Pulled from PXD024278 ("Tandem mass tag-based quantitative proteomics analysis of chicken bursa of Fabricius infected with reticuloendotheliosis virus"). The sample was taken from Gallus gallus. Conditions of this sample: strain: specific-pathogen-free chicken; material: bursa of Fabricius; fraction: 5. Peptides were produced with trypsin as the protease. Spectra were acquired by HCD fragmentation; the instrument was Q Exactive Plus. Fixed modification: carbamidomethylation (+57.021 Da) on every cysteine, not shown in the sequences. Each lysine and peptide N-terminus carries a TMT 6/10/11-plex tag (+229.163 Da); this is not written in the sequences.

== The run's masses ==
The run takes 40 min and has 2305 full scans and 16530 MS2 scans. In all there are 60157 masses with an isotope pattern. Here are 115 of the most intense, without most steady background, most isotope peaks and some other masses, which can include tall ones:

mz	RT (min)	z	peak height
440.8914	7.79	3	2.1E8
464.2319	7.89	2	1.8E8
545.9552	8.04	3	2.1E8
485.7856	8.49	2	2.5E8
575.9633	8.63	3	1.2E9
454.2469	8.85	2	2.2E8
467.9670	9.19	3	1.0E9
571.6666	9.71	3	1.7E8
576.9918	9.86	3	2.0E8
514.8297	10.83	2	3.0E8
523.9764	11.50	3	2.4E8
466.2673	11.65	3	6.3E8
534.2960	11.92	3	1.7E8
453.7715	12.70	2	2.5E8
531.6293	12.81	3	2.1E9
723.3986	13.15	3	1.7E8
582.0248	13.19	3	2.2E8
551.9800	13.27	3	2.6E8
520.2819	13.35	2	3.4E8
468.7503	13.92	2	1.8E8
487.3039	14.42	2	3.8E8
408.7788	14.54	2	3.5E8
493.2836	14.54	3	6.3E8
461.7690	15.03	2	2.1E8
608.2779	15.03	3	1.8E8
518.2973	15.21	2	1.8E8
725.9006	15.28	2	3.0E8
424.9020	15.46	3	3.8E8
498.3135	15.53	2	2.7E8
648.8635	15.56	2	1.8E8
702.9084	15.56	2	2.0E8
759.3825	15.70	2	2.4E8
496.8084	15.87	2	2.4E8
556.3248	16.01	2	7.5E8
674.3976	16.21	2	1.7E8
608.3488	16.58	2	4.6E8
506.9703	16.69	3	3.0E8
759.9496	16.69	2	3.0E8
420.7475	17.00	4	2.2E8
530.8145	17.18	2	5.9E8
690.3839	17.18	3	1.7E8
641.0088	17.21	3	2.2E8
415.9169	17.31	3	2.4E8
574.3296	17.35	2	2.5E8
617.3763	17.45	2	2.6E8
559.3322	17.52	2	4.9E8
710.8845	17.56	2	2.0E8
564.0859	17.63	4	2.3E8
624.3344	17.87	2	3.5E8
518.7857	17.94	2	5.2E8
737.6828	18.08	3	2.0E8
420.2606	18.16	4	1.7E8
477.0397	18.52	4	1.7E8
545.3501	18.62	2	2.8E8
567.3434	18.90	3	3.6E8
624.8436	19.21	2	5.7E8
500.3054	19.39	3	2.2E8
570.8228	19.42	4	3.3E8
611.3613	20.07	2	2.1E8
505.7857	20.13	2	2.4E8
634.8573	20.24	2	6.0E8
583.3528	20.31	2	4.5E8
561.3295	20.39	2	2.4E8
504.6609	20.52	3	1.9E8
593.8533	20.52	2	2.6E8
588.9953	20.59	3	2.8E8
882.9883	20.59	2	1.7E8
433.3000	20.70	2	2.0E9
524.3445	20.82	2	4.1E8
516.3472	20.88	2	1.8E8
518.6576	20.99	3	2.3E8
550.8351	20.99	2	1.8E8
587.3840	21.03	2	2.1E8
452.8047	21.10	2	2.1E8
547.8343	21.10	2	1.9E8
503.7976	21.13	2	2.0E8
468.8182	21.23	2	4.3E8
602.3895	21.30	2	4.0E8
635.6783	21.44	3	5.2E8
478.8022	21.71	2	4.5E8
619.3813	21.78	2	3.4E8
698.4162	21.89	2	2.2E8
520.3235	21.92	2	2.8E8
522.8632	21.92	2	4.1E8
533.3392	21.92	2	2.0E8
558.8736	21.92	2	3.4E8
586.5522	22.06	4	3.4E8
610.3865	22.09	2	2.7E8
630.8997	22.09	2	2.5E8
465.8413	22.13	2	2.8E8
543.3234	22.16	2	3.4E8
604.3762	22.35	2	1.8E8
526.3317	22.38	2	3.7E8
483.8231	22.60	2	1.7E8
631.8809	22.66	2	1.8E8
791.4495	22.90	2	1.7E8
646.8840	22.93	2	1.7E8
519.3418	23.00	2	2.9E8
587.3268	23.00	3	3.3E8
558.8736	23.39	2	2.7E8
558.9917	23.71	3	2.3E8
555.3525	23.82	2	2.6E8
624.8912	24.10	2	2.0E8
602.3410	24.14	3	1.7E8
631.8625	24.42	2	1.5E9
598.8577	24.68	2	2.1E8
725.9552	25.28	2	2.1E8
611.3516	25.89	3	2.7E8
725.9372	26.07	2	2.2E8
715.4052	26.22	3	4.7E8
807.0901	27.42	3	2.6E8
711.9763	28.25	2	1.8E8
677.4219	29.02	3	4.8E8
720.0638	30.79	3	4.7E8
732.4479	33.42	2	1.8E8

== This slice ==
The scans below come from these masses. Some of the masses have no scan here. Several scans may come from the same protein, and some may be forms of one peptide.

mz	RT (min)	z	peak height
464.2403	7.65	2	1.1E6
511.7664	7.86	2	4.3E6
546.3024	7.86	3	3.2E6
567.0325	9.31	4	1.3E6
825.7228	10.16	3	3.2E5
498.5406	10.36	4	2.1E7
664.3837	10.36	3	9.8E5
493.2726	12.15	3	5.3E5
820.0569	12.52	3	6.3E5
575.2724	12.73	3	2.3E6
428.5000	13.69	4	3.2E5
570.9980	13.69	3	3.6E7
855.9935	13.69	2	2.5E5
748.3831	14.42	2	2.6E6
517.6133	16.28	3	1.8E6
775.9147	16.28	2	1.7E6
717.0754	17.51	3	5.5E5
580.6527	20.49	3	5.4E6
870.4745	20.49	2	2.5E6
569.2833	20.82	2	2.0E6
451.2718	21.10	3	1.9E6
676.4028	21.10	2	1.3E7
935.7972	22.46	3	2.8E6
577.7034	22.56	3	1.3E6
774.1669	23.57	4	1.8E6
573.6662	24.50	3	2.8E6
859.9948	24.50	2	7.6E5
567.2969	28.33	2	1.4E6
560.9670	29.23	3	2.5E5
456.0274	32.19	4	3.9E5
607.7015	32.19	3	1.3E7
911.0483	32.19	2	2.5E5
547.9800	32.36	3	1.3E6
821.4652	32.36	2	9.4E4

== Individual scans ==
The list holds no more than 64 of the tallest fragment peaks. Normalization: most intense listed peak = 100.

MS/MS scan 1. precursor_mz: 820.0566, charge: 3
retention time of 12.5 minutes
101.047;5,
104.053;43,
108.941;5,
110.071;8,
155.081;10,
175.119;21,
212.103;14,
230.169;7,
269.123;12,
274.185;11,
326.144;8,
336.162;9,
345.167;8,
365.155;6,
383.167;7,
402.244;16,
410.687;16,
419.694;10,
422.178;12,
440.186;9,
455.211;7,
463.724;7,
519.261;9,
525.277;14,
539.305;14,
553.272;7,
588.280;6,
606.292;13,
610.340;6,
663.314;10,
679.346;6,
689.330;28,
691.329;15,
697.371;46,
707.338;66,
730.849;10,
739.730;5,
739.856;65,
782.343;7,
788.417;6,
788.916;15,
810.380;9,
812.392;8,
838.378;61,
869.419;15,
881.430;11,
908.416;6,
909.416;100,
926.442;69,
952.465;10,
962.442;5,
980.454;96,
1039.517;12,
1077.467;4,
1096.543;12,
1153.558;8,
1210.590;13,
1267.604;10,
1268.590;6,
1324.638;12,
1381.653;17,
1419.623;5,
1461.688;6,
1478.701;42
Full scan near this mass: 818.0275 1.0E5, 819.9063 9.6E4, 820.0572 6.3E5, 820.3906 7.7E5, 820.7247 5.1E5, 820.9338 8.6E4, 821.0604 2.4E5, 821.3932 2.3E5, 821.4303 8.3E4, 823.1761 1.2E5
Fragment assignments: 175.119 [y1], 274.185 [y2], 402.244 [y3], 539.305 [y4], 610.340 [y5], 697.371 [y6], 812.392 [y7], 869.419 [y8], 926.442 [y9], 463.724 [y9++], 1039.517 [y10], 1096.543 [y11], 1153.558 [y12], 1210.590 [y13], 1267.604 [y14], 1324.638 [y15], 1381.653 [y16], 691.329 [y16++], 1478.701 [y17], 739.856 [y17++], 519.261 [b3], 606.292 [b4], 707.338 [b5], 838.378 [b6], 909.416 [b7], 980.454 [b8], 1419.623 [b15], 455.211 [y9-NH3++], 1461.688 [y17-NH3], 730.849 [y17-H2O++], 588.280 [b4-H2O], 689.330 [b5-H2O], 962.442 [b8-H2O], 679.346 [a5], 810.380 [a6], 155.081 [PG internal], 212.103 [PGG internal], 269.123 [PGGG internal], 326.144 [PGGGG internal], 383.167 [PGGGGG internal], 104.053 [immonium M], 110.071 [immonium H], 230.169 [whole tag]
Sequence: DSSSTMAAPGGGGGGLGGDSAHQVR
Conf.: 99%
Runners-up: none close
From: Protein kinase C (PRKCI, E1BWA3)

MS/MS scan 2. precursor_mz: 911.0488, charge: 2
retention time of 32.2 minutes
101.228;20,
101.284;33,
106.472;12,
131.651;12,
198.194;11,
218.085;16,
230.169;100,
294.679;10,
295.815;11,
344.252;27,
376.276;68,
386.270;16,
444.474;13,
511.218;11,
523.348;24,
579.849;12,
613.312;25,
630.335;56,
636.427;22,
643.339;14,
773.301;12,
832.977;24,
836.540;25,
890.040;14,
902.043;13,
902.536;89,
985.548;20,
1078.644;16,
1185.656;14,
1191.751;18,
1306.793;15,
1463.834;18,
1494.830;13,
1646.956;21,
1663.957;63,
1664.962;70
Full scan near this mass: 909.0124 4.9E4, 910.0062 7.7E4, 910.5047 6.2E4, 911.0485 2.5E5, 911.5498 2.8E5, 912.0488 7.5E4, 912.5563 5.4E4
Fragment assignments: 376.276 [y1], 523.348 [y2], 636.427 [y3], 836.540 [y5], 1191.751 [y8], 1306.793 [y9], 386.270 [b1], 630.335 [b3], 985.548 [b6], 1185.656 [b8], 613.312 [b3-NH3], 902.043 [prec-H2O++], 902.536 [prec-NH3++], 230.169 [whole tag]
Sequence: REDILESILFK
Conf.: 99%
Runners-up: none close
From: Ataxin 2 (ATXN2, A0A8V1A9A2)

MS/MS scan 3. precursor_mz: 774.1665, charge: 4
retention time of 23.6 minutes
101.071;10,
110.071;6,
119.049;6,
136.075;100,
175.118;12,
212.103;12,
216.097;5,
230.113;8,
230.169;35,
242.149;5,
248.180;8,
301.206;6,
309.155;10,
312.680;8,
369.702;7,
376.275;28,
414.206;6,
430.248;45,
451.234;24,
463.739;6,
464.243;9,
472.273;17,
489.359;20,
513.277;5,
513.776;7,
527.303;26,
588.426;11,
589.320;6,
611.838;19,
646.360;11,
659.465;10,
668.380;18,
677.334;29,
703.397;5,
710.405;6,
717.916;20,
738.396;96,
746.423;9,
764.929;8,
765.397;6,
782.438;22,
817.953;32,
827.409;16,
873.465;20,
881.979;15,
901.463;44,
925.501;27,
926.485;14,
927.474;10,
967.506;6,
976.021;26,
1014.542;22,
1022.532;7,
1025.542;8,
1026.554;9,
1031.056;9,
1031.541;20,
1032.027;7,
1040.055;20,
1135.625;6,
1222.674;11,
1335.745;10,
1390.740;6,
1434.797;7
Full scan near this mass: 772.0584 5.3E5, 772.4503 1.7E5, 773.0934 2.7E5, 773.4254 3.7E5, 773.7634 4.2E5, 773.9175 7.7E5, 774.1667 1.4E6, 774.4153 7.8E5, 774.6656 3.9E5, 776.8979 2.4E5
Fragment assignments: 175.118 [y1], 677.334 [y5], 1135.625 [y7], 1222.674 [y8], 611.838 [y8++], 1335.745 [y9], 668.380 [y9++], 717.916 [y10++], 782.438 [y11++], 817.953 [y12++], 881.979 [y13++], 925.501 [y14++], 976.021 [y15++], 1040.055 [y16++], 301.206 [b1], 430.248 [b2], 527.303 [b3], 738.396 [b5], 901.463 [b6], 1014.542 [b7], 873.465 [y13-NH3++], 967.506 [y15-NH3++], 1031.056 [y16-H2O++], 1031.541 [y16-NH3++], 710.405 [a5], 212.103 [PN internal], 216.097 [SQ internal], 230.113 [QT internal], 242.149 [LQ internal], 309.155 [PPN internal], 101.071 [immonium Q], 136.075 [immonium Y], 230.169 [whole tag]
Sequence: AEPPNYLQTSQAEVLSTKPNYQR at M+1
Conf.: 99%
Runners-up: none close
From: DSN1 homolog, MIS12 kinetochore complex component (DSN1, A0A8V0XMI3)

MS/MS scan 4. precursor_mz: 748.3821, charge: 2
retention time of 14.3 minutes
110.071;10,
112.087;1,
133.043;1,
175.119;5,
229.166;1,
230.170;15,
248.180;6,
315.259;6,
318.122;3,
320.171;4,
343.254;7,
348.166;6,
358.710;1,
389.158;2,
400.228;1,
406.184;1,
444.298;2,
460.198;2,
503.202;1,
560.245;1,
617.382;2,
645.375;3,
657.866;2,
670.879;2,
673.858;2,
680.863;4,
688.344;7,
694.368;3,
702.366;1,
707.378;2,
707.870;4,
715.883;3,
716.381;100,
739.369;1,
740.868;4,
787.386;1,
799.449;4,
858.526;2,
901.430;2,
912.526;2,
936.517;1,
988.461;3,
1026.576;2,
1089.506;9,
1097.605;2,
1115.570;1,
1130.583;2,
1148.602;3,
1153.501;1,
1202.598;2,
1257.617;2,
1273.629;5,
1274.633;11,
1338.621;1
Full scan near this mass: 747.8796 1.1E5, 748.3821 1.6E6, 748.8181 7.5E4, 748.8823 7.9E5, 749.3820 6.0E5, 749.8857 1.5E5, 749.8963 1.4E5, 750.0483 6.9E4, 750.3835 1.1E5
Fragment assignments: 175.119 [y1], 406.184 [y3], 1153.501 [y10], 343.254 [b1], 444.298 [b2], 645.375 [b4], 318.122 [y2-NH3], 389.158 [y3-NH3], 503.202 [y4-NH3], 787.386 [y7-CH4SO], 901.430 [y8-CH4SO], 988.461 [y9-CH4SO], 1089.506 [y10-CH4SO], 799.449 [b6-CH4SO], 912.526 [b7-CH4SO], 1026.576 [b8-CH4SO], 1097.605 [b9-CH4SO], 315.259 [a1], 617.382 [a4], 716.381 [prec-CH4SO++], 739.369 [prec-H2O++], 112.087 [immonium R-NH3], 133.043 [immonium C(cam)], 230.170 [whole tag]
Sequence: ITSNAM[+15.9949]INACR
Conf.: 90%
Runners-up: none close
From: Oxysterol-binding protein (OSBP2, A0A8V0WZV1)

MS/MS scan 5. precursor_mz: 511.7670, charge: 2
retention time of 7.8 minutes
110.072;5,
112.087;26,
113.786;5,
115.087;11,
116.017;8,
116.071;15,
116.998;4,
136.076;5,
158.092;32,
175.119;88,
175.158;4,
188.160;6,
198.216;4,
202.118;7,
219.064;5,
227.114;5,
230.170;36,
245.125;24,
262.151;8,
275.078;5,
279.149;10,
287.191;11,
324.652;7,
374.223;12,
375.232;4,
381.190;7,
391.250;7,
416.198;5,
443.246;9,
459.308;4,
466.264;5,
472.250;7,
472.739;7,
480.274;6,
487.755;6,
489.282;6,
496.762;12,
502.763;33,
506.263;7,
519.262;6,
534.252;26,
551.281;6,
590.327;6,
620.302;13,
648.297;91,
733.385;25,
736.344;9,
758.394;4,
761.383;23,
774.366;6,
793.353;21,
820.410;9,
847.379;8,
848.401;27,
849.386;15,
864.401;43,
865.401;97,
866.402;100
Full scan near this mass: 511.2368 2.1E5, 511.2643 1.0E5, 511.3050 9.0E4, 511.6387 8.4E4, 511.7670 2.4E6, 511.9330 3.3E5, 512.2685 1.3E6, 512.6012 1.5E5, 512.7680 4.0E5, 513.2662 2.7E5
Fragment assignments: 175.119 [y1], 262.151 [y2], 375.232 [y3], 489.282 [y4], 736.344 [y6], 287.191 [b1], 374.223 [b2], 534.252 [b3], 648.297 [b4], 761.383 [b5], 848.401 [b6], 158.092 [y1-NH3], 245.125 [y2-NH3], 472.250 [y4-NH3], 506.263 [a3], 620.302 [a4], 733.385 [a5], 502.763 [prec-H2O++], 275.078 [CN internal], 112.087 [immonium R-NH3], 230.170 [whole tag]
Sequence: GSCNLSR
Conf.: 99%
Runners-up: none close
From: Glutamine--fructose-6-phosphate aminotransferase [isomerizing] 1 (GFPT1, A0A8V0Z9C7)

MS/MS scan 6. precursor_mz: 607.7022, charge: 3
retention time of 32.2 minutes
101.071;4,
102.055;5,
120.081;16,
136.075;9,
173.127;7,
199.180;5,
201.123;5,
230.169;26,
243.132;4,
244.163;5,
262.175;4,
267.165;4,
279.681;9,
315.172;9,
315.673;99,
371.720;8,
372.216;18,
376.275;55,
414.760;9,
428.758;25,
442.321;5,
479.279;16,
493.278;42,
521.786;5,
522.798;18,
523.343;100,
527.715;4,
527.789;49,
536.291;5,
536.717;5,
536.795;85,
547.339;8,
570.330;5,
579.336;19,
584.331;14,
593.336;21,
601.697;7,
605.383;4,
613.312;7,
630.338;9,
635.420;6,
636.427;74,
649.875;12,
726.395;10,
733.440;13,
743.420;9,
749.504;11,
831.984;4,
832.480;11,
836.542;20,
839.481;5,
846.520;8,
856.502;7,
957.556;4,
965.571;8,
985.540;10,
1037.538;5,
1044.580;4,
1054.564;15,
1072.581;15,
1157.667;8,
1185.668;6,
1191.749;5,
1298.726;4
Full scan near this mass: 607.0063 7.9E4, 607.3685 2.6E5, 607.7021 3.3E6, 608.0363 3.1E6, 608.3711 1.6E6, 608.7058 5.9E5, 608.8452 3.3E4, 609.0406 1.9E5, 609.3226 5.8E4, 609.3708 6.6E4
Same neutral mass as scan 2, at another charge and at about the same time. Shared peaks include that scan's b3, b6, b8, y1, y2, y3, y5 and y8.
Fragment assignments: 376.275 [y1], 523.343 [y2], 262.175 [y2++], 636.427 [y3], 749.504 [y4], 836.542 [y5], 1191.749 [y8], 479.279 [y10+++], 630.338 [b3], 315.673 [b3++], 743.420 [b4], 372.216 [b4++], 856.502 [b5], 428.758 [b5++], 985.540 [b6], 493.278 [b6++], 1072.581 [b7], 536.795 [b7++], 1185.668 [b8], 593.336 [b8++], 649.875 [b9++], 613.312 [b3-NH3], 726.395 [b4-NH3], 839.481 [b5-NH3], 1054.564 [b7-H2O], 527.789 [b7-H2O++], 584.331 [b8-H2O++], 957.556 [a6], 1044.580 [a7], 1157.667 [a8], 601.697 [prec-H2O+++], 173.127 [SI-CO internal], 201.123 [SI internal], 243.132 [LE internal], 102.055 [immonium E], 120.081 [immonium F], 230.169 [whole tag]
Sequence: REDILESILFK
Conf.: 99%
Runners-up: none close
From: Ataxin 2 (ATXN2, A0A8V1A9A2)

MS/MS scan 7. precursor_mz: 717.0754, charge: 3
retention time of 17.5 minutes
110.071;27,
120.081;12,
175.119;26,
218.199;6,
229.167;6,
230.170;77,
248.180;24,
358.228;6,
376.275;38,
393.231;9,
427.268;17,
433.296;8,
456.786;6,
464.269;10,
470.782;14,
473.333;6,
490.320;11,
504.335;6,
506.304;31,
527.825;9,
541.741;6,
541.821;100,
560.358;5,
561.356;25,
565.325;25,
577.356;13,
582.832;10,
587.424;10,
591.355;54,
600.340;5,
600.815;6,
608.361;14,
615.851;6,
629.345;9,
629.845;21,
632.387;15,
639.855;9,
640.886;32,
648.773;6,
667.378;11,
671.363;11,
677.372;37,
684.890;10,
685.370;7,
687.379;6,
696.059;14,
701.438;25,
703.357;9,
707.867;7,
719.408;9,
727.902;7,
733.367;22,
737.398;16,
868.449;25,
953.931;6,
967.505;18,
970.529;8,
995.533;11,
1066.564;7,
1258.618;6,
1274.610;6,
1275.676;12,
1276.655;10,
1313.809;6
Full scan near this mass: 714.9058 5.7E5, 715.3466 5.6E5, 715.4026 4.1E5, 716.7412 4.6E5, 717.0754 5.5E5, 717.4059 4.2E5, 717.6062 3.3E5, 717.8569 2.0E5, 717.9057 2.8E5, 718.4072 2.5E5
Fragment assignments: 376.275 [y1], 608.361 [y3], 737.398 [y4], 868.449 [y5], 967.505 [y6], 1066.564 [y7], 587.424 [b1], 427.268 [b3++], 470.782 [b4++], 506.304 [b5++], 541.821 [b6++], 591.355 [b7++], 640.886 [b8++], 719.408 [y4-H2O], 582.832 [b7-NH3++], 632.387 [b8-NH3++], 110.071 [immonium H], 230.170 [whole tag]
Sequence: KHESAAVVMETMK at M+1
Conf.: 99%
Runners-up: none close
From: Secernin 3 (SCRN3, A0A8V0ZRJ5)

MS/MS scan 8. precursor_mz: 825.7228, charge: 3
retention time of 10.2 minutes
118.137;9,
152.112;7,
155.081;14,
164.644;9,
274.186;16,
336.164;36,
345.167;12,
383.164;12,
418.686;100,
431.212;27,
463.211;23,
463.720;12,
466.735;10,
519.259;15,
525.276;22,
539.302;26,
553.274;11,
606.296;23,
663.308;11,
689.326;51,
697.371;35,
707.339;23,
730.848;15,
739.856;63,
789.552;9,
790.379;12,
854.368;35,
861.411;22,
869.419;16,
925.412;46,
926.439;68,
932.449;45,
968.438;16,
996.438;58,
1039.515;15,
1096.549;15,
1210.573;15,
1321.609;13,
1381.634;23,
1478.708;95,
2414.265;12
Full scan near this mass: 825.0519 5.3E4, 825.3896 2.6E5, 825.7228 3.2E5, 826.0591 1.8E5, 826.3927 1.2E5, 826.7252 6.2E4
Fragment assignments: 274.186 [y2], 539.302 [y4], 697.371 [y6], 869.419 [y8], 926.439 [y9], 463.720 [y9++], 1039.515 [y10], 1096.549 [y11], 1210.573 [y13], 1381.634 [y16], 1478.708 [y17], 739.856 [y17++], 519.259 [b3], 606.296 [b4], 707.339 [b5], 854.368 [b6], 925.412 [b7], 996.438 [b8], 1321.609 [b13], 730.848 [y17-H2O++], 689.326 [b5-H2O], 790.379 [b6-CH4SO], 861.411 [b7-CH4SO], 932.449 [b8-CH4SO], 155.081 [PG internal], 383.164 [PGGGGG internal]
Sequence: DSSSTM[+15.9949]AAPGGGGGGLGGDSAHQVR at M+1
Conf.: 99%
Runners-up: none close
From: Protein kinase C (PRKCI, E1BWA3)

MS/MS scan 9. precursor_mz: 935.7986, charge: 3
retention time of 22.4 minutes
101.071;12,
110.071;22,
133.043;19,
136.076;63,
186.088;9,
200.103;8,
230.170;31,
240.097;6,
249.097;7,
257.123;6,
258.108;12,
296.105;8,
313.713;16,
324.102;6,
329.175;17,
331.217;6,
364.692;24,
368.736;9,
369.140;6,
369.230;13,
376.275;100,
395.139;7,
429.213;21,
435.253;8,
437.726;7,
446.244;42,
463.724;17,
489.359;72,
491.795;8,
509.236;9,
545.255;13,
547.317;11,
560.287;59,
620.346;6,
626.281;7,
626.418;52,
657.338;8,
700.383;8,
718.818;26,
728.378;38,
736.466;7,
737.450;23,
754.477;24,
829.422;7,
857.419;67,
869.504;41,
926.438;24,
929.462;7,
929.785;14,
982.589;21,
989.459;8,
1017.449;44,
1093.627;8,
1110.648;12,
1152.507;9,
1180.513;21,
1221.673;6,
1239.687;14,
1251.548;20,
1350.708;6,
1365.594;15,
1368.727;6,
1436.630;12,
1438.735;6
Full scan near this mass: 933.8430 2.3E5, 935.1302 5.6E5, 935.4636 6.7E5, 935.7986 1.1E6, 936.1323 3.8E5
Fragment assignments: -
Sequence: unidentified

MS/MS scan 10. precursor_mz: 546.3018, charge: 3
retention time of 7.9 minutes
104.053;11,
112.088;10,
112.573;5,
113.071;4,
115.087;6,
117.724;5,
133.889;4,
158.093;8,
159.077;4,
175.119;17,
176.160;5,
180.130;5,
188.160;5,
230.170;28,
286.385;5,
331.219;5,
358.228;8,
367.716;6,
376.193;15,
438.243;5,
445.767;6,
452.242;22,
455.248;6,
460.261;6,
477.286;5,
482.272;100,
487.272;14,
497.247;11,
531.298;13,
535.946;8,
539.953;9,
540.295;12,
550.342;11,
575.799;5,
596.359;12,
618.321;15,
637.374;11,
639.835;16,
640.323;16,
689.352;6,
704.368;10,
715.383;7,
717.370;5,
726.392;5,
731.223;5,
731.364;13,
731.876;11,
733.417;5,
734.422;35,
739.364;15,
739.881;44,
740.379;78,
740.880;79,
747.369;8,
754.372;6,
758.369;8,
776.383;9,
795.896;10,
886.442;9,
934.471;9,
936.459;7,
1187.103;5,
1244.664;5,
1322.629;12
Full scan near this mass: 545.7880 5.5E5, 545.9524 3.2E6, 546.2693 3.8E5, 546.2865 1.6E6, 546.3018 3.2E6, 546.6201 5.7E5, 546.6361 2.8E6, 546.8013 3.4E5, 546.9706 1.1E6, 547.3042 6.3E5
Fragment assignments: 550.342 [y3], 637.374 [y4], 734.422 [y5], 367.716 [y5++], 445.767 [y6++], 639.835 [y10++], 460.261 [b2], 531.298 [b3], 618.321 [b4], 747.369 [b5], 452.242 [b6++], 180.130 [y1-NH3++], 886.442 [b6-NH3], 331.219 [a1], 540.295 [prec-H2O+++], 112.088 [immonium R-NH3], 230.170 [whole tag]
Sequence: ETASERPSSSK
Conf.: 99%
Runners-up: none close
From: Scaffold attachment factor B (SAFB, H9L022)

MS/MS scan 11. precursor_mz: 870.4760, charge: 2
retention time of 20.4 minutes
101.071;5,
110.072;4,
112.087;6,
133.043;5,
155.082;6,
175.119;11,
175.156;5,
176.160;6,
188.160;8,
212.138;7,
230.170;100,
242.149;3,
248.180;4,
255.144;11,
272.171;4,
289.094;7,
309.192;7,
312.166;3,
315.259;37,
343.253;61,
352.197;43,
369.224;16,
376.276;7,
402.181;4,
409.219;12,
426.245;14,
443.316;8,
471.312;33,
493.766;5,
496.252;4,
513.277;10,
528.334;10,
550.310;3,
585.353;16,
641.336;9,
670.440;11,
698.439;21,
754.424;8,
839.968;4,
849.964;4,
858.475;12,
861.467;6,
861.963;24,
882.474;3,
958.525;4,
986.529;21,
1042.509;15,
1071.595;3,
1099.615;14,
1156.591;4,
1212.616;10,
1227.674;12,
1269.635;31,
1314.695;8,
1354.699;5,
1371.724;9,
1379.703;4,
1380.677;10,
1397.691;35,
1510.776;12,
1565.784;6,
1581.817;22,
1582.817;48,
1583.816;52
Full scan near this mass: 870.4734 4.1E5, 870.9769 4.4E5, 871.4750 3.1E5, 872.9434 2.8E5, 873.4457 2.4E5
Fragment assignments: 175.119 [y1], 272.171 [y2], 369.224 [y3], 426.245 [y4], 513.277 [y5], 641.336 [y6], 754.424 [y7], 882.474 [y8], 1042.509 [y9], 1212.616 [y11], 1269.635 [y12], 1397.691 [y13], 343.253 [b1], 471.312 [b2], 528.334 [b3], 585.353 [b4], 698.439 [b5], 858.475 [b6], 986.529 [b7], 1099.615 [b8], 1227.674 [b9], 1314.695 [b10], 1371.724 [b11], 255.144 [y2-NH3], 352.197 [y3-NH3], 409.219 [y4-NH3], 496.252 [y5-NH3], 1380.677 [y13-NH3], 1354.699 [b11-NH3], 315.259 [a1], 443.316 [a2], 670.440 [a5], 861.467 [prec-H2O++], 861.963 [prec-NH3++], 155.082 [GP internal], 242.149 [QL internal], 289.094 [CQ internal], 402.181 [ICQ internal], 101.071 [immonium Q], 112.087 [immonium R-NH3], 133.043 [immonium C(cam)], 230.170 [whole tag]
Sequence: LQGGICQLQSGPPR
Conf.: 99%
Runners-up: none close
From: C-type mannose receptor 2 (MRC2, A0A8V0ZTV9)

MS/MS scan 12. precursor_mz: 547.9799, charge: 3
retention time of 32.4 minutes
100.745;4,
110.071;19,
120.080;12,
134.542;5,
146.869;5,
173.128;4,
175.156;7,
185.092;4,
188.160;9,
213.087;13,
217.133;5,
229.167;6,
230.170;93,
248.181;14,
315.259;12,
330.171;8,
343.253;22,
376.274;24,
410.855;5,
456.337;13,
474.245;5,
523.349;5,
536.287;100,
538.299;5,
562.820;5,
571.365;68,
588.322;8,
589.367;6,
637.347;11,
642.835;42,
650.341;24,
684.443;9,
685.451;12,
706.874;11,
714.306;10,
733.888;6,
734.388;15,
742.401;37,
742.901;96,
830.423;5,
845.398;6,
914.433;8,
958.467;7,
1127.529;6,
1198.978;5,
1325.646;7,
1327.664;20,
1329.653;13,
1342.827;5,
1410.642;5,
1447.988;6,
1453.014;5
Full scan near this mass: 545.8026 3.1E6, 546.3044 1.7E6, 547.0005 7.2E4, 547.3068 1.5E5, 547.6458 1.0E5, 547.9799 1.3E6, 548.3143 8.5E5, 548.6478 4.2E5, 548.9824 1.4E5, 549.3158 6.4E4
Fragment assignments: 376.274 [y1], 637.347 [y3], 845.398 [y5], 536.287 [y7++], 650.341 [y9++], 343.253 [b1], 456.337 [b2], 571.365 [b3], 684.443 [b4], 315.259 [a1], 230.170 [whole tag]
Sequence: ILDILGETCK with a sodium ion in place of a proton (+21.982 Da); the site is not settled
Conf.: 90%
Runners-up: none close
From: Scaffold attachment factor B (SAFB, H9L022)

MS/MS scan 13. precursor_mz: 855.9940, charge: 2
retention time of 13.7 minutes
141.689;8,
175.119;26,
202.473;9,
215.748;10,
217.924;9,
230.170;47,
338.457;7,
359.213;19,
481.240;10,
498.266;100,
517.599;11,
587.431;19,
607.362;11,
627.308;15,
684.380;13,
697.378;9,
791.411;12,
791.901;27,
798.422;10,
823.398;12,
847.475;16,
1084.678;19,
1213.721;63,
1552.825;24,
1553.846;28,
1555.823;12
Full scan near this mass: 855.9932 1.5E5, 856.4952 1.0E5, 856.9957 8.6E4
Fragment assignments: 175.119 [y1], 498.266 [y4], 627.308 [y5], 587.431 [b1], 1084.678 [b6], 1213.721 [b7], 607.362 [b7++], 481.240 [y4-NH3], 847.475 [prec-NH3++], 230.170 [whole tag]
Sequence: KSPALEEPPER
Conf.: 90%
Runners-up: none close
From: Regulator of chromosome condensation (RCC1, A0A8V0Z0C9)

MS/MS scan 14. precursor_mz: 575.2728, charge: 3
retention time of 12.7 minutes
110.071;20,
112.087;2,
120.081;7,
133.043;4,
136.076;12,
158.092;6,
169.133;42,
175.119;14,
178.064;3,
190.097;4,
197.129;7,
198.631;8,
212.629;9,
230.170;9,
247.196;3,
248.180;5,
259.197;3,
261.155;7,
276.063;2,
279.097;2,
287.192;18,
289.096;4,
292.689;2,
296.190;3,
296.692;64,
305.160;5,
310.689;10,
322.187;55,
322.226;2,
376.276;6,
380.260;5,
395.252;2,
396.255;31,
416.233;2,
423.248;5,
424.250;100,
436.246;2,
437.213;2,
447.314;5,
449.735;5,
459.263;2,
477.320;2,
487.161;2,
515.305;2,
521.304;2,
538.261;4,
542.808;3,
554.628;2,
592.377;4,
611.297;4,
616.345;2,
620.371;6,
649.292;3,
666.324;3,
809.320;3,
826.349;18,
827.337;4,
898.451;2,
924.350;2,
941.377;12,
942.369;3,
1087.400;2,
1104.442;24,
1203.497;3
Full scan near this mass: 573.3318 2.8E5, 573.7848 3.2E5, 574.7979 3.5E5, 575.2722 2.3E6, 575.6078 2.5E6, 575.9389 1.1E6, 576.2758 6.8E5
Fragment assignments: 175.119 [y1], 322.187 [y2], 437.213 [y3], 538.261 [y4], 666.324 [y5], 826.349 [y6], 941.377 [y7], 1104.442 [y8], 287.192 [b1], 424.250 [b2], 212.629 [b2++], 521.304 [b3], 261.155 [b3++], 620.371 [b4], 310.689 [b4++], 449.735 [b6++], 158.092 [y1-NH3], 305.160 [y2-NH3], 649.292 [y5-NH3], 809.320 [y6-NH3], 924.350 [y7-NH3], 259.197 [a1], 396.255 [a2], 592.377 [a4], 169.133 [PV-CO internal], 197.129 [PV internal], 276.063 [DC internal], 279.097 [YD internal], 289.096 [CQ internal], 110.071 [immonium H], 112.087 [immonium R-NH3], 120.081 [immonium F], 133.043 [immonium C(cam)], 136.076 [immonium Y], 230.170 [whole tag]
Sequence: GHPVYDCQTDFR
Conf.: 99%
Runners-up: none close
From: Snurportin-1 (SNUPN, Q5ZI43)

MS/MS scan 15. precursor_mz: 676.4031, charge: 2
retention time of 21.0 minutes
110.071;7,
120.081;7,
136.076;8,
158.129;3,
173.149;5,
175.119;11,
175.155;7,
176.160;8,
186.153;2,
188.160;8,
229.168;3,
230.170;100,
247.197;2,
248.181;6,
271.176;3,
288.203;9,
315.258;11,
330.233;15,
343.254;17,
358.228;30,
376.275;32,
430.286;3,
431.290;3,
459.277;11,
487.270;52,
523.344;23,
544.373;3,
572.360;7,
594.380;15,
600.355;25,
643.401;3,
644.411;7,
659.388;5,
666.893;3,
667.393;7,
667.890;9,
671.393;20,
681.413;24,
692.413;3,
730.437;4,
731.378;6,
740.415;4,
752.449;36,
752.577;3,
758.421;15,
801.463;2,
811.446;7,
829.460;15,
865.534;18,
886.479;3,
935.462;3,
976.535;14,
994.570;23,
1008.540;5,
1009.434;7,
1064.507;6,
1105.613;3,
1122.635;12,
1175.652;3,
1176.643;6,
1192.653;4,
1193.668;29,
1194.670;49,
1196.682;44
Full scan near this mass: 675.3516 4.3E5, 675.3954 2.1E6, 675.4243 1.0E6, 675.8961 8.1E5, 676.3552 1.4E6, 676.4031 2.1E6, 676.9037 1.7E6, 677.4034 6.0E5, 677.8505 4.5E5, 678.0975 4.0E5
Fragment assignments: 376.275 [y1], 523.344 [y2], 594.380 [y3], 681.413 [y4], 752.449 [y5], 865.534 [y6], 994.570 [y7], 358.228 [b1], 487.270 [b2], 600.355 [b3], 671.393 [b4], 758.421 [b5], 829.460 [b6], 976.535 [b7], 740.415 [b5-H2O], 811.446 [b6-H2O], 330.233 [a1], 459.277 [a2], 572.360 [a3], 643.401 [a4], 801.463 [a6], 667.393 [prec-H2O++], 667.890 [prec-NH3++], 120.081 [immonium F], 230.170 [whole tag]
Sequence: QEIASAFK
Conf.: 99%
Runners-up: none close
From: Annexin A5 (ANXA5, P17153)

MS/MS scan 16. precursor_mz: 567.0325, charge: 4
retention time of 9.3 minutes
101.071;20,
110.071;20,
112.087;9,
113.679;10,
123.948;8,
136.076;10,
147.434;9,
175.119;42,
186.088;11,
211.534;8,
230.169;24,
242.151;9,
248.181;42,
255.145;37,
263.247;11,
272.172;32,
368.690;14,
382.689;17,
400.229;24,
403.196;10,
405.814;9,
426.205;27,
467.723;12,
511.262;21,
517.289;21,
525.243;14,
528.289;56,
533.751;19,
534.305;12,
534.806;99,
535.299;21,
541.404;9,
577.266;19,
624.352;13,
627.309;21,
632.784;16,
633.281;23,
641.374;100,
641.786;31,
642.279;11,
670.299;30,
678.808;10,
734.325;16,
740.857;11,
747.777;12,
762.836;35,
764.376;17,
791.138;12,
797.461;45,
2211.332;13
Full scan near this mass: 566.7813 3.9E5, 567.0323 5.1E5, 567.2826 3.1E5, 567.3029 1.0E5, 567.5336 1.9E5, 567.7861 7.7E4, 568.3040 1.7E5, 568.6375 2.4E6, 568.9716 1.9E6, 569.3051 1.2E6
Fragment assignments: 175.119 [y1], 272.172 [y2], 400.229 [y3], 528.289 [y4], 641.374 [y5], 797.461 [y7], 627.309 [b3], 764.376 [b4], 382.689 [b4++], 426.205 [b5++], 533.751 [b7++], 577.266 [b8++], 641.786 [b9++], 670.299 [b10++], 734.325 [b11++], 762.836 [b12++], 255.145 [y2-NH3], 511.262 [y4-NH3], 467.723 [b6-H2O++], 632.784 [b9-H2O++], 186.088 [GQ internal], 242.151 [LQ internal], 101.071 [immonium Q], 110.071 [immonium H], 112.087 [immonium R-NH3], 230.169 [whole tag], 633.281 [b9-H2O++ M+1]
Sequence: HMEHSTNSEGQGVLQQPR at M+1
Conf.: 99%
Runners-up: none close
From: Solute carrier family 15 member 4 (SLC15A4, A0A8V0ZFZ8)

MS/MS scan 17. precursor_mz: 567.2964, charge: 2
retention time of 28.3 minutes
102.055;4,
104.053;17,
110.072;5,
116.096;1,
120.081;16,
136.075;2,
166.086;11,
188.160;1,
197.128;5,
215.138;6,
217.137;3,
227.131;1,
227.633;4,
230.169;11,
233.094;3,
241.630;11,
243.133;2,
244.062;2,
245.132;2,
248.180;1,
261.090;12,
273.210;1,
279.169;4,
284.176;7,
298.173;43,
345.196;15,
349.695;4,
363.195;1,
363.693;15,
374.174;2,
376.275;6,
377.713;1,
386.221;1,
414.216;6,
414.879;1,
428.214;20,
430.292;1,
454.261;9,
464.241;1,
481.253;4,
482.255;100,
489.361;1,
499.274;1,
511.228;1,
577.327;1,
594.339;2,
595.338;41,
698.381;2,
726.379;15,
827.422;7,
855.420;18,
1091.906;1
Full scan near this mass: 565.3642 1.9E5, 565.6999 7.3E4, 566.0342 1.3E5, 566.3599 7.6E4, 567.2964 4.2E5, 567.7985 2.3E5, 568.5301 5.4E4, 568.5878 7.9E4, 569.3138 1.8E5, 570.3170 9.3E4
Fragment assignments: 166.086 [y1], 279.169 [y2], 345.196 [b1], 482.255 [b2], 595.338 [b3], 726.379 [b4], 363.693 [b4++], 855.420 [b5], 428.214 [b5++], 464.241 [b2-H2O], 577.327 [b3-H2O], 454.261 [a2], 698.381 [a4], 827.422 [a5], 215.138 [EI-CO internal], 217.137 [IM-CO internal], 233.094 [ME-CO internal], 243.133 [EI internal], 245.132 [IM internal], 261.090 [ME internal], 374.174 [IME internal], 511.228 [HIME internal], 102.055 [immonium E], 104.053 [immonium M], 110.072 [immonium H], 120.081 [immonium F], 230.169 [whole tag]
Sequence: DHIMEIF
Conf.: 98%
Runners-up: none close
From: RNA binding protein with serine rich domain 1 (RNPS1, E1BV45)

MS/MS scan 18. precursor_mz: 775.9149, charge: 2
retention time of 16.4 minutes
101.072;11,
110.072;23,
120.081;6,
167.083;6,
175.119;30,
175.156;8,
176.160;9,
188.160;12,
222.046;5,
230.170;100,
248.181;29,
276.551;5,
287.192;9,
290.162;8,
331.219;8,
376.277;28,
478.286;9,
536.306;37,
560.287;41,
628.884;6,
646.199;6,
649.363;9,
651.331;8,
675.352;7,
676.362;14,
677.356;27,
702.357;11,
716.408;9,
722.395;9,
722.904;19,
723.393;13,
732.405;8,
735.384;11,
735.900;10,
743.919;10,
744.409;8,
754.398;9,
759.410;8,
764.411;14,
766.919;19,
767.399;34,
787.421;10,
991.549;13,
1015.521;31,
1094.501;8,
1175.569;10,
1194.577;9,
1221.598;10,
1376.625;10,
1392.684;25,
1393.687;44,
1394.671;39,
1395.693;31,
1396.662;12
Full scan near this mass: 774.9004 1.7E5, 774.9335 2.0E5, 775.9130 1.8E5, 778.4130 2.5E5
Fragment assignments: 376.277 [y1], 536.306 [y2], 651.331 [y3], 764.411 [y4], 991.549 [y6], 287.192 [b1], 560.287 [b4], 787.421 [b6], 1015.521 [b8], 1175.569 [b9], 766.919 [prec-H2O++], 767.399 [prec-NH3++], 101.072 [immonium Q], 230.170 [whole tag]
Sequence: GSADVQLDCK
Conf.: 99%
Runners-up: none close
From: N-acetylglucosamine-6-phosphate deacetylase (AMDHD2, F1P5J8)

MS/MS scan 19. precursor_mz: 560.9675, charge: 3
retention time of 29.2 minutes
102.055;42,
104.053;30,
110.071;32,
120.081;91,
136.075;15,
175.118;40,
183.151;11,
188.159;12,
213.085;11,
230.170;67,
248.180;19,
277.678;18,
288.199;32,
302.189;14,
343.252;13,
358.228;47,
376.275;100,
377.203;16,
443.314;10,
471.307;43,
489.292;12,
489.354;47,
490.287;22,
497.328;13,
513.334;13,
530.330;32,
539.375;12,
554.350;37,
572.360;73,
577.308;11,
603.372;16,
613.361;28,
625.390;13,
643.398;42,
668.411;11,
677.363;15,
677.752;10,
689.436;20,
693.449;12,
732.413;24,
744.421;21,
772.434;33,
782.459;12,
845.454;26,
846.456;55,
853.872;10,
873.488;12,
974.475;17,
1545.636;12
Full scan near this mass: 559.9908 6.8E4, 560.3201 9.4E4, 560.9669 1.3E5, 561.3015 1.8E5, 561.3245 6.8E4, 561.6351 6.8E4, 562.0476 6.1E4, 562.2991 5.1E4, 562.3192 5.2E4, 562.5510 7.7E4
Fragment assignments: 175.118 [y1], 288.199 [y2], 530.330 [y4], 677.363 [y5], 358.228 [b2], 471.307 [b3], 572.360 [b4], 643.398 [b5], 772.434 [b6], 873.488 [b7], 613.361 [y5-CH4SO], 845.454 [y7-CH4SO], 554.350 [b4-H2O], 625.390 [b5-H2O], 443.314 [a3], 102.055 [immonium E], 104.053 [immonium M], 230.170 [whole tag]
Sequence: GAITAETMM[+15.9949]EILR
Conf.: 95%
Runners-up: none close
From: Secernin 3 (SCRN3, A0A8V0ZRJ5)

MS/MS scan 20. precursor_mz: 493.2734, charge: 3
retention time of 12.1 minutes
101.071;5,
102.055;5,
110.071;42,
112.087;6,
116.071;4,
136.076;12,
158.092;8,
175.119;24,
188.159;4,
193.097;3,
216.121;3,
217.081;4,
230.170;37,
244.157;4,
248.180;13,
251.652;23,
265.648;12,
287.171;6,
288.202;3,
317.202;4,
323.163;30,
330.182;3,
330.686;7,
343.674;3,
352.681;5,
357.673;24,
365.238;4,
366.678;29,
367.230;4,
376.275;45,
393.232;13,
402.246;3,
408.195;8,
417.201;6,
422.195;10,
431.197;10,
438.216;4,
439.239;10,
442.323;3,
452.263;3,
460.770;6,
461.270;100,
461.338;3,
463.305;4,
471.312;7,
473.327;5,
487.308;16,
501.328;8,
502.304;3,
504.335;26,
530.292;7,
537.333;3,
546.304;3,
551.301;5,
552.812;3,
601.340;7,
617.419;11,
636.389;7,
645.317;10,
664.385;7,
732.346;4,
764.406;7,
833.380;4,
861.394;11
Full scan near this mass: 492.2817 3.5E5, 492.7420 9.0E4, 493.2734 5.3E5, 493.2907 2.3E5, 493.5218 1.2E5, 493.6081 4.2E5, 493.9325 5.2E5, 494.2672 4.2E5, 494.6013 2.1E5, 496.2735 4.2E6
Fragment assignments: 376.275 [y1], 504.335 [y2], 617.419 [y3], 393.232 [b1], 530.292 [b2], 265.648 [b2++], 645.317 [b3], 323.163 [b3++], 732.346 [b4], 366.678 [b4++], 861.394 [b5], 431.197 [b5++], 487.308 [y2-NH3], 244.157 [y2-NH3++], 357.673 [b4-H2O++], 422.195 [b5-H2O++], 365.238 [a1], 217.081 [SE internal], 101.071 [immonium Q], 102.055 [immonium E], 110.071 [immonium H], 136.076 [immonium Y], 230.170 [whole tag]
Sequence: YHDSELQK
Conf.: 99%
Runners-up: none close
From: GRAM domain containing 1B (GRAMD1B, A0A8V1A5T0)

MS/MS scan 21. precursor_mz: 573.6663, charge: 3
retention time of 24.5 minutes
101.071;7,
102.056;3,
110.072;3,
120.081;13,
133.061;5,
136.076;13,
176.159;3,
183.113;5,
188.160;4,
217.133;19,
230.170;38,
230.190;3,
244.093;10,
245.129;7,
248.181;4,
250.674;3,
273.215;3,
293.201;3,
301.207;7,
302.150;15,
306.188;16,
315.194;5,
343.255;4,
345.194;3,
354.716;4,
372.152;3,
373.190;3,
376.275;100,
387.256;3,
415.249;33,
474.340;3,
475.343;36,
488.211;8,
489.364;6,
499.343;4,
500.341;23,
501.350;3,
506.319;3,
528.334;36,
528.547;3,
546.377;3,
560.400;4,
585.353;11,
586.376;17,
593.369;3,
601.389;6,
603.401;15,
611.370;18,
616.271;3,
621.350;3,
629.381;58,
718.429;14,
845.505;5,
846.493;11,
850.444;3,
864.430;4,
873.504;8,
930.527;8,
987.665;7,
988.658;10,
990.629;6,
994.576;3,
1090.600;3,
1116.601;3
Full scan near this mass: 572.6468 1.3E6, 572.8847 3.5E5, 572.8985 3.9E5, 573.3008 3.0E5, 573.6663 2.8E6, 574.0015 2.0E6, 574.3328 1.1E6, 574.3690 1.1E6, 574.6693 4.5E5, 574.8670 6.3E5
Fragment assignments: 376.275 [y1], 475.343 [y2], 603.401 [y3], 718.429 [y4], 846.493 [y6], 1090.600 [y8], 301.207 [b1], 415.249 [b2], 528.334 [b3], 629.381 [b4], 873.504 [b6], 930.527 [b7], 586.376 [y3-NH3], 611.370 [b4-H2O], 273.215 [a1], 387.256 [a2], 500.341 [a3], 601.389 [a4], 845.505 [a6], 217.133 [PF-CO internal], 244.093 [DQ internal], 245.129 [PF internal], 302.150 [PFG internal], 372.152 [GADQ internal], 488.211 [PFGAD internal], 616.271 [PFGADQ internal], 101.071 [immonium Q], 120.081 [immonium F], 230.170 [whole tag]
Sequence: ANITPFGADQVK
Conf.: 99%
Runners-up: none close
From: Solute carrier family 15 member 4 (SLC15A4, A0A8V0ZFZ8)

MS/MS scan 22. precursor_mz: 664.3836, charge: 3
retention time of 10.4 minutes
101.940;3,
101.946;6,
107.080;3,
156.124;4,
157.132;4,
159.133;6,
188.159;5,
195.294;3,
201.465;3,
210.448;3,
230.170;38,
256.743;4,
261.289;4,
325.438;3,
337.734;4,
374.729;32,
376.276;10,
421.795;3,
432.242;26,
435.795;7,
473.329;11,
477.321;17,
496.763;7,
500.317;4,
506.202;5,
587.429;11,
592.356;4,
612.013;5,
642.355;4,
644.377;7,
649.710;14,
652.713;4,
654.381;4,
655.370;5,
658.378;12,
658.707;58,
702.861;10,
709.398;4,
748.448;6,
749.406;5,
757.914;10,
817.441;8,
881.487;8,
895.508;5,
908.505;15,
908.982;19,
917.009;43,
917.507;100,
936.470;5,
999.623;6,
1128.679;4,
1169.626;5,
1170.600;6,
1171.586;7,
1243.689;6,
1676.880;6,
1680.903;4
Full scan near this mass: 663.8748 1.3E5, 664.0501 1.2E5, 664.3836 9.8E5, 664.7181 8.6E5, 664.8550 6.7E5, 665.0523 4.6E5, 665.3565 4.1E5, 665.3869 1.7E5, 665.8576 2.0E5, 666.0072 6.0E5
Fragment assignments: 376.276 [y1], 477.321 [y2], 592.356 [y3], 748.448 [y4], 374.729 [y4++], 432.242 [y5++], 496.763 [y6++], 702.861 [y10++], 587.429 [b1], 337.734 [b2++], 435.795 [b4++], 999.623 [b5], 500.317 [b5++], 1128.679 [b6], 1243.689 [b7], 757.914 [b9++], 749.406 [b9-NH3++], 658.378 [prec-H2O+++], 658.707 [prec-NH3+++], 230.170 [whole tag]
Sequence: KSPVEEDRDTK
Conf.: 99%
Runners-up: none close
From: Scaffold attachment factor B (SAFB, H9L022)

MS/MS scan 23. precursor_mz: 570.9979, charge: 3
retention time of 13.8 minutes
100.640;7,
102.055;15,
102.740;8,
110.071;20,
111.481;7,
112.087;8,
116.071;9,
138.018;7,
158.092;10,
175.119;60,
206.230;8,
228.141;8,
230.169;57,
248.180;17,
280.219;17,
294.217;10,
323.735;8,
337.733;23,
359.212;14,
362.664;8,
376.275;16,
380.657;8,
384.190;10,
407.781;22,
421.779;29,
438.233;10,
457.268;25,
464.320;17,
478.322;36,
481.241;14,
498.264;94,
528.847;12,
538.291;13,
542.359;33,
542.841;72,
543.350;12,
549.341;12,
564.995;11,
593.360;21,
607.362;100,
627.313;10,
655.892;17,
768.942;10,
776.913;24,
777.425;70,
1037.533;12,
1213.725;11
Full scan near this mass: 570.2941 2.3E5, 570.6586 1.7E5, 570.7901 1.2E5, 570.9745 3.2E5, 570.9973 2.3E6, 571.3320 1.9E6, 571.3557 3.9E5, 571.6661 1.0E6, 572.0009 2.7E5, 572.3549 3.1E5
The same neutral mass as scan 13, at another charge and at about the same time. Recurring here: that scan's b7, b7++, y1, y4 and y5.
Fragment assignments: 175.119 [y1], 498.264 [y4], 627.313 [y5], 1037.533 [y9], 294.217 [b1++], 337.733 [b2++], 421.779 [b4++], 478.322 [b5++], 542.841 [b6++], 1213.725 [b7], 607.362 [b7++], 655.892 [b8++], 768.942 [b10++], 158.092 [y1-NH3], 384.190 [y3-NH3], 481.241 [y4-NH3], 564.995 [prec-H2O+++], 102.055 [immonium E], 112.087 [immonium R-NH3], 230.169 [whole tag]
Sequence: KSPALEEPPER
Conf.: 99%
Runners-up: none close
From: Regulator of chromosome condensation (RCC1, A0A8V0Z0C9)

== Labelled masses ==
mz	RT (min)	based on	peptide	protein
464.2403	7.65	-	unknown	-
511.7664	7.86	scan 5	GSCNLSR	GFPT1
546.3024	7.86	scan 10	ETASERPSSSK	SAFB
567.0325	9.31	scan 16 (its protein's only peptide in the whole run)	HMEHSTNSEGQGVLQQPR at M+1	SLC15A4 (rests on one peptide)
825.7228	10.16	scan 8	DSSSTM[+15.9949]AAPGGGGGGLGGDSAHQVR at M+1	PRKCI
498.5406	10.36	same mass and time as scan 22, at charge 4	KSPVEEDRDTK	SAFB
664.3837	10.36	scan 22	KSPVEEDRDTK	SAFB
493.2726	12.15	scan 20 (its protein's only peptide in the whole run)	YHDSELQK	GRAMD1B (rests on one peptide)
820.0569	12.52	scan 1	DSSSTMAAPGGGGGGLGGDSAHQVR	PRKCI
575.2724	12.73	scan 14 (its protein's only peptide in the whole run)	GHPVYDCQTDFR	SNUPN (rests on one peptide)
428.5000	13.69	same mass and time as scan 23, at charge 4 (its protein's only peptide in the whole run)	KSPALEEPPER	RCC1 (rests on one peptide)
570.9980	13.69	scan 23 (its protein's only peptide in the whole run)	KSPALEEPPER	RCC1 (rests on one peptide)
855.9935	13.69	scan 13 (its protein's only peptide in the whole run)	KSPALEEPPER	RCC1 (rests on one peptide)
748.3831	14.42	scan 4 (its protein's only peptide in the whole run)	ITSNAM[+15.9949]INACR	OSBP2 (rests on one peptide)
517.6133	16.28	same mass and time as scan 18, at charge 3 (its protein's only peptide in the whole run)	GSADVQLDCK	AMDHD2 (rests on one peptide)
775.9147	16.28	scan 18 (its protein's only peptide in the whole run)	GSADVQLDCK	AMDHD2 (rests on one peptide)
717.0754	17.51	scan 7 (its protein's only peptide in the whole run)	KHESAAVVMETMK at M+1	SCRN3 (rests on one peptide)
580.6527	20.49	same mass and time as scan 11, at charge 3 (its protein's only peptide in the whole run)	LQGGICQLQSGPPR	MRC2 (rests on one peptide)
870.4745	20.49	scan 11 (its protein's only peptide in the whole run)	LQGGICQLQSGPPR	MRC2 (rests on one peptide)
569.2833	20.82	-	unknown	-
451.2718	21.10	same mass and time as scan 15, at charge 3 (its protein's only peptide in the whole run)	QEIASAFK	ANXA5 (rests on one peptide)
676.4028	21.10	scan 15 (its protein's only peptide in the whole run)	QEIASAFK	ANXA5 (rests on one peptide)
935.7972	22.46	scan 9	unknown	-
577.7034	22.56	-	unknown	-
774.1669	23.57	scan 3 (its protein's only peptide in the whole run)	AEPPNYLQTSQAEVLSTKPNYQR at M+1	DSN1 (rests on one peptide)
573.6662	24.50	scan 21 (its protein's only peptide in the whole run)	ANITPFGADQVK	SLC15A4 (rests on one peptide)
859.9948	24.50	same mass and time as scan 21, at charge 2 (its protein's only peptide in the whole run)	ANITPFGADQVK	SLC15A4 (rests on one peptide)
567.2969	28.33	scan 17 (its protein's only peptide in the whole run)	DHIMEIF	RNPS1 (rests on one peptide)
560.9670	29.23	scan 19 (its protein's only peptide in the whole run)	GAITAETMM[+15.9949]EILR	SCRN3 (rests on one peptide)
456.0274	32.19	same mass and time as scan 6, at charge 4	REDILESILFK	ATXN2
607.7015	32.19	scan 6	REDILESILFK	ATXN2
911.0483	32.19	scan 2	REDILESILFK	ATXN2
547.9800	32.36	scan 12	ILDILGETCK with a sodium ion in place of a proton (+21.982 Da); the site is not settled	SAFB
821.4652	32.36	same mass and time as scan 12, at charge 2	ILDILGETCK plus a sodium ion in place of a proton (+21.982 Da), site not determined	SAFB

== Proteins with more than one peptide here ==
- Scans 7 and 19: 2 peptides of Secernin 3 (SCRN3, A0A8V0ZRJ5). These scans cover residues 255-267 and 357-369 of its 420 residues.
- Scans 10, 12 and 22: 3 peptides of Scaffold attachment factor B (SAFB, H9L022). These scans cover residues 217-226, 378-388 and 500-510 of its 914 residues.
- Scans 16 and 21: 2 peptides of Solute carrier family 15 member 4 (SLC15A4, A0A8V0ZFZ8). These scans cover residues 181-192 and 282-299 of its 592 residues.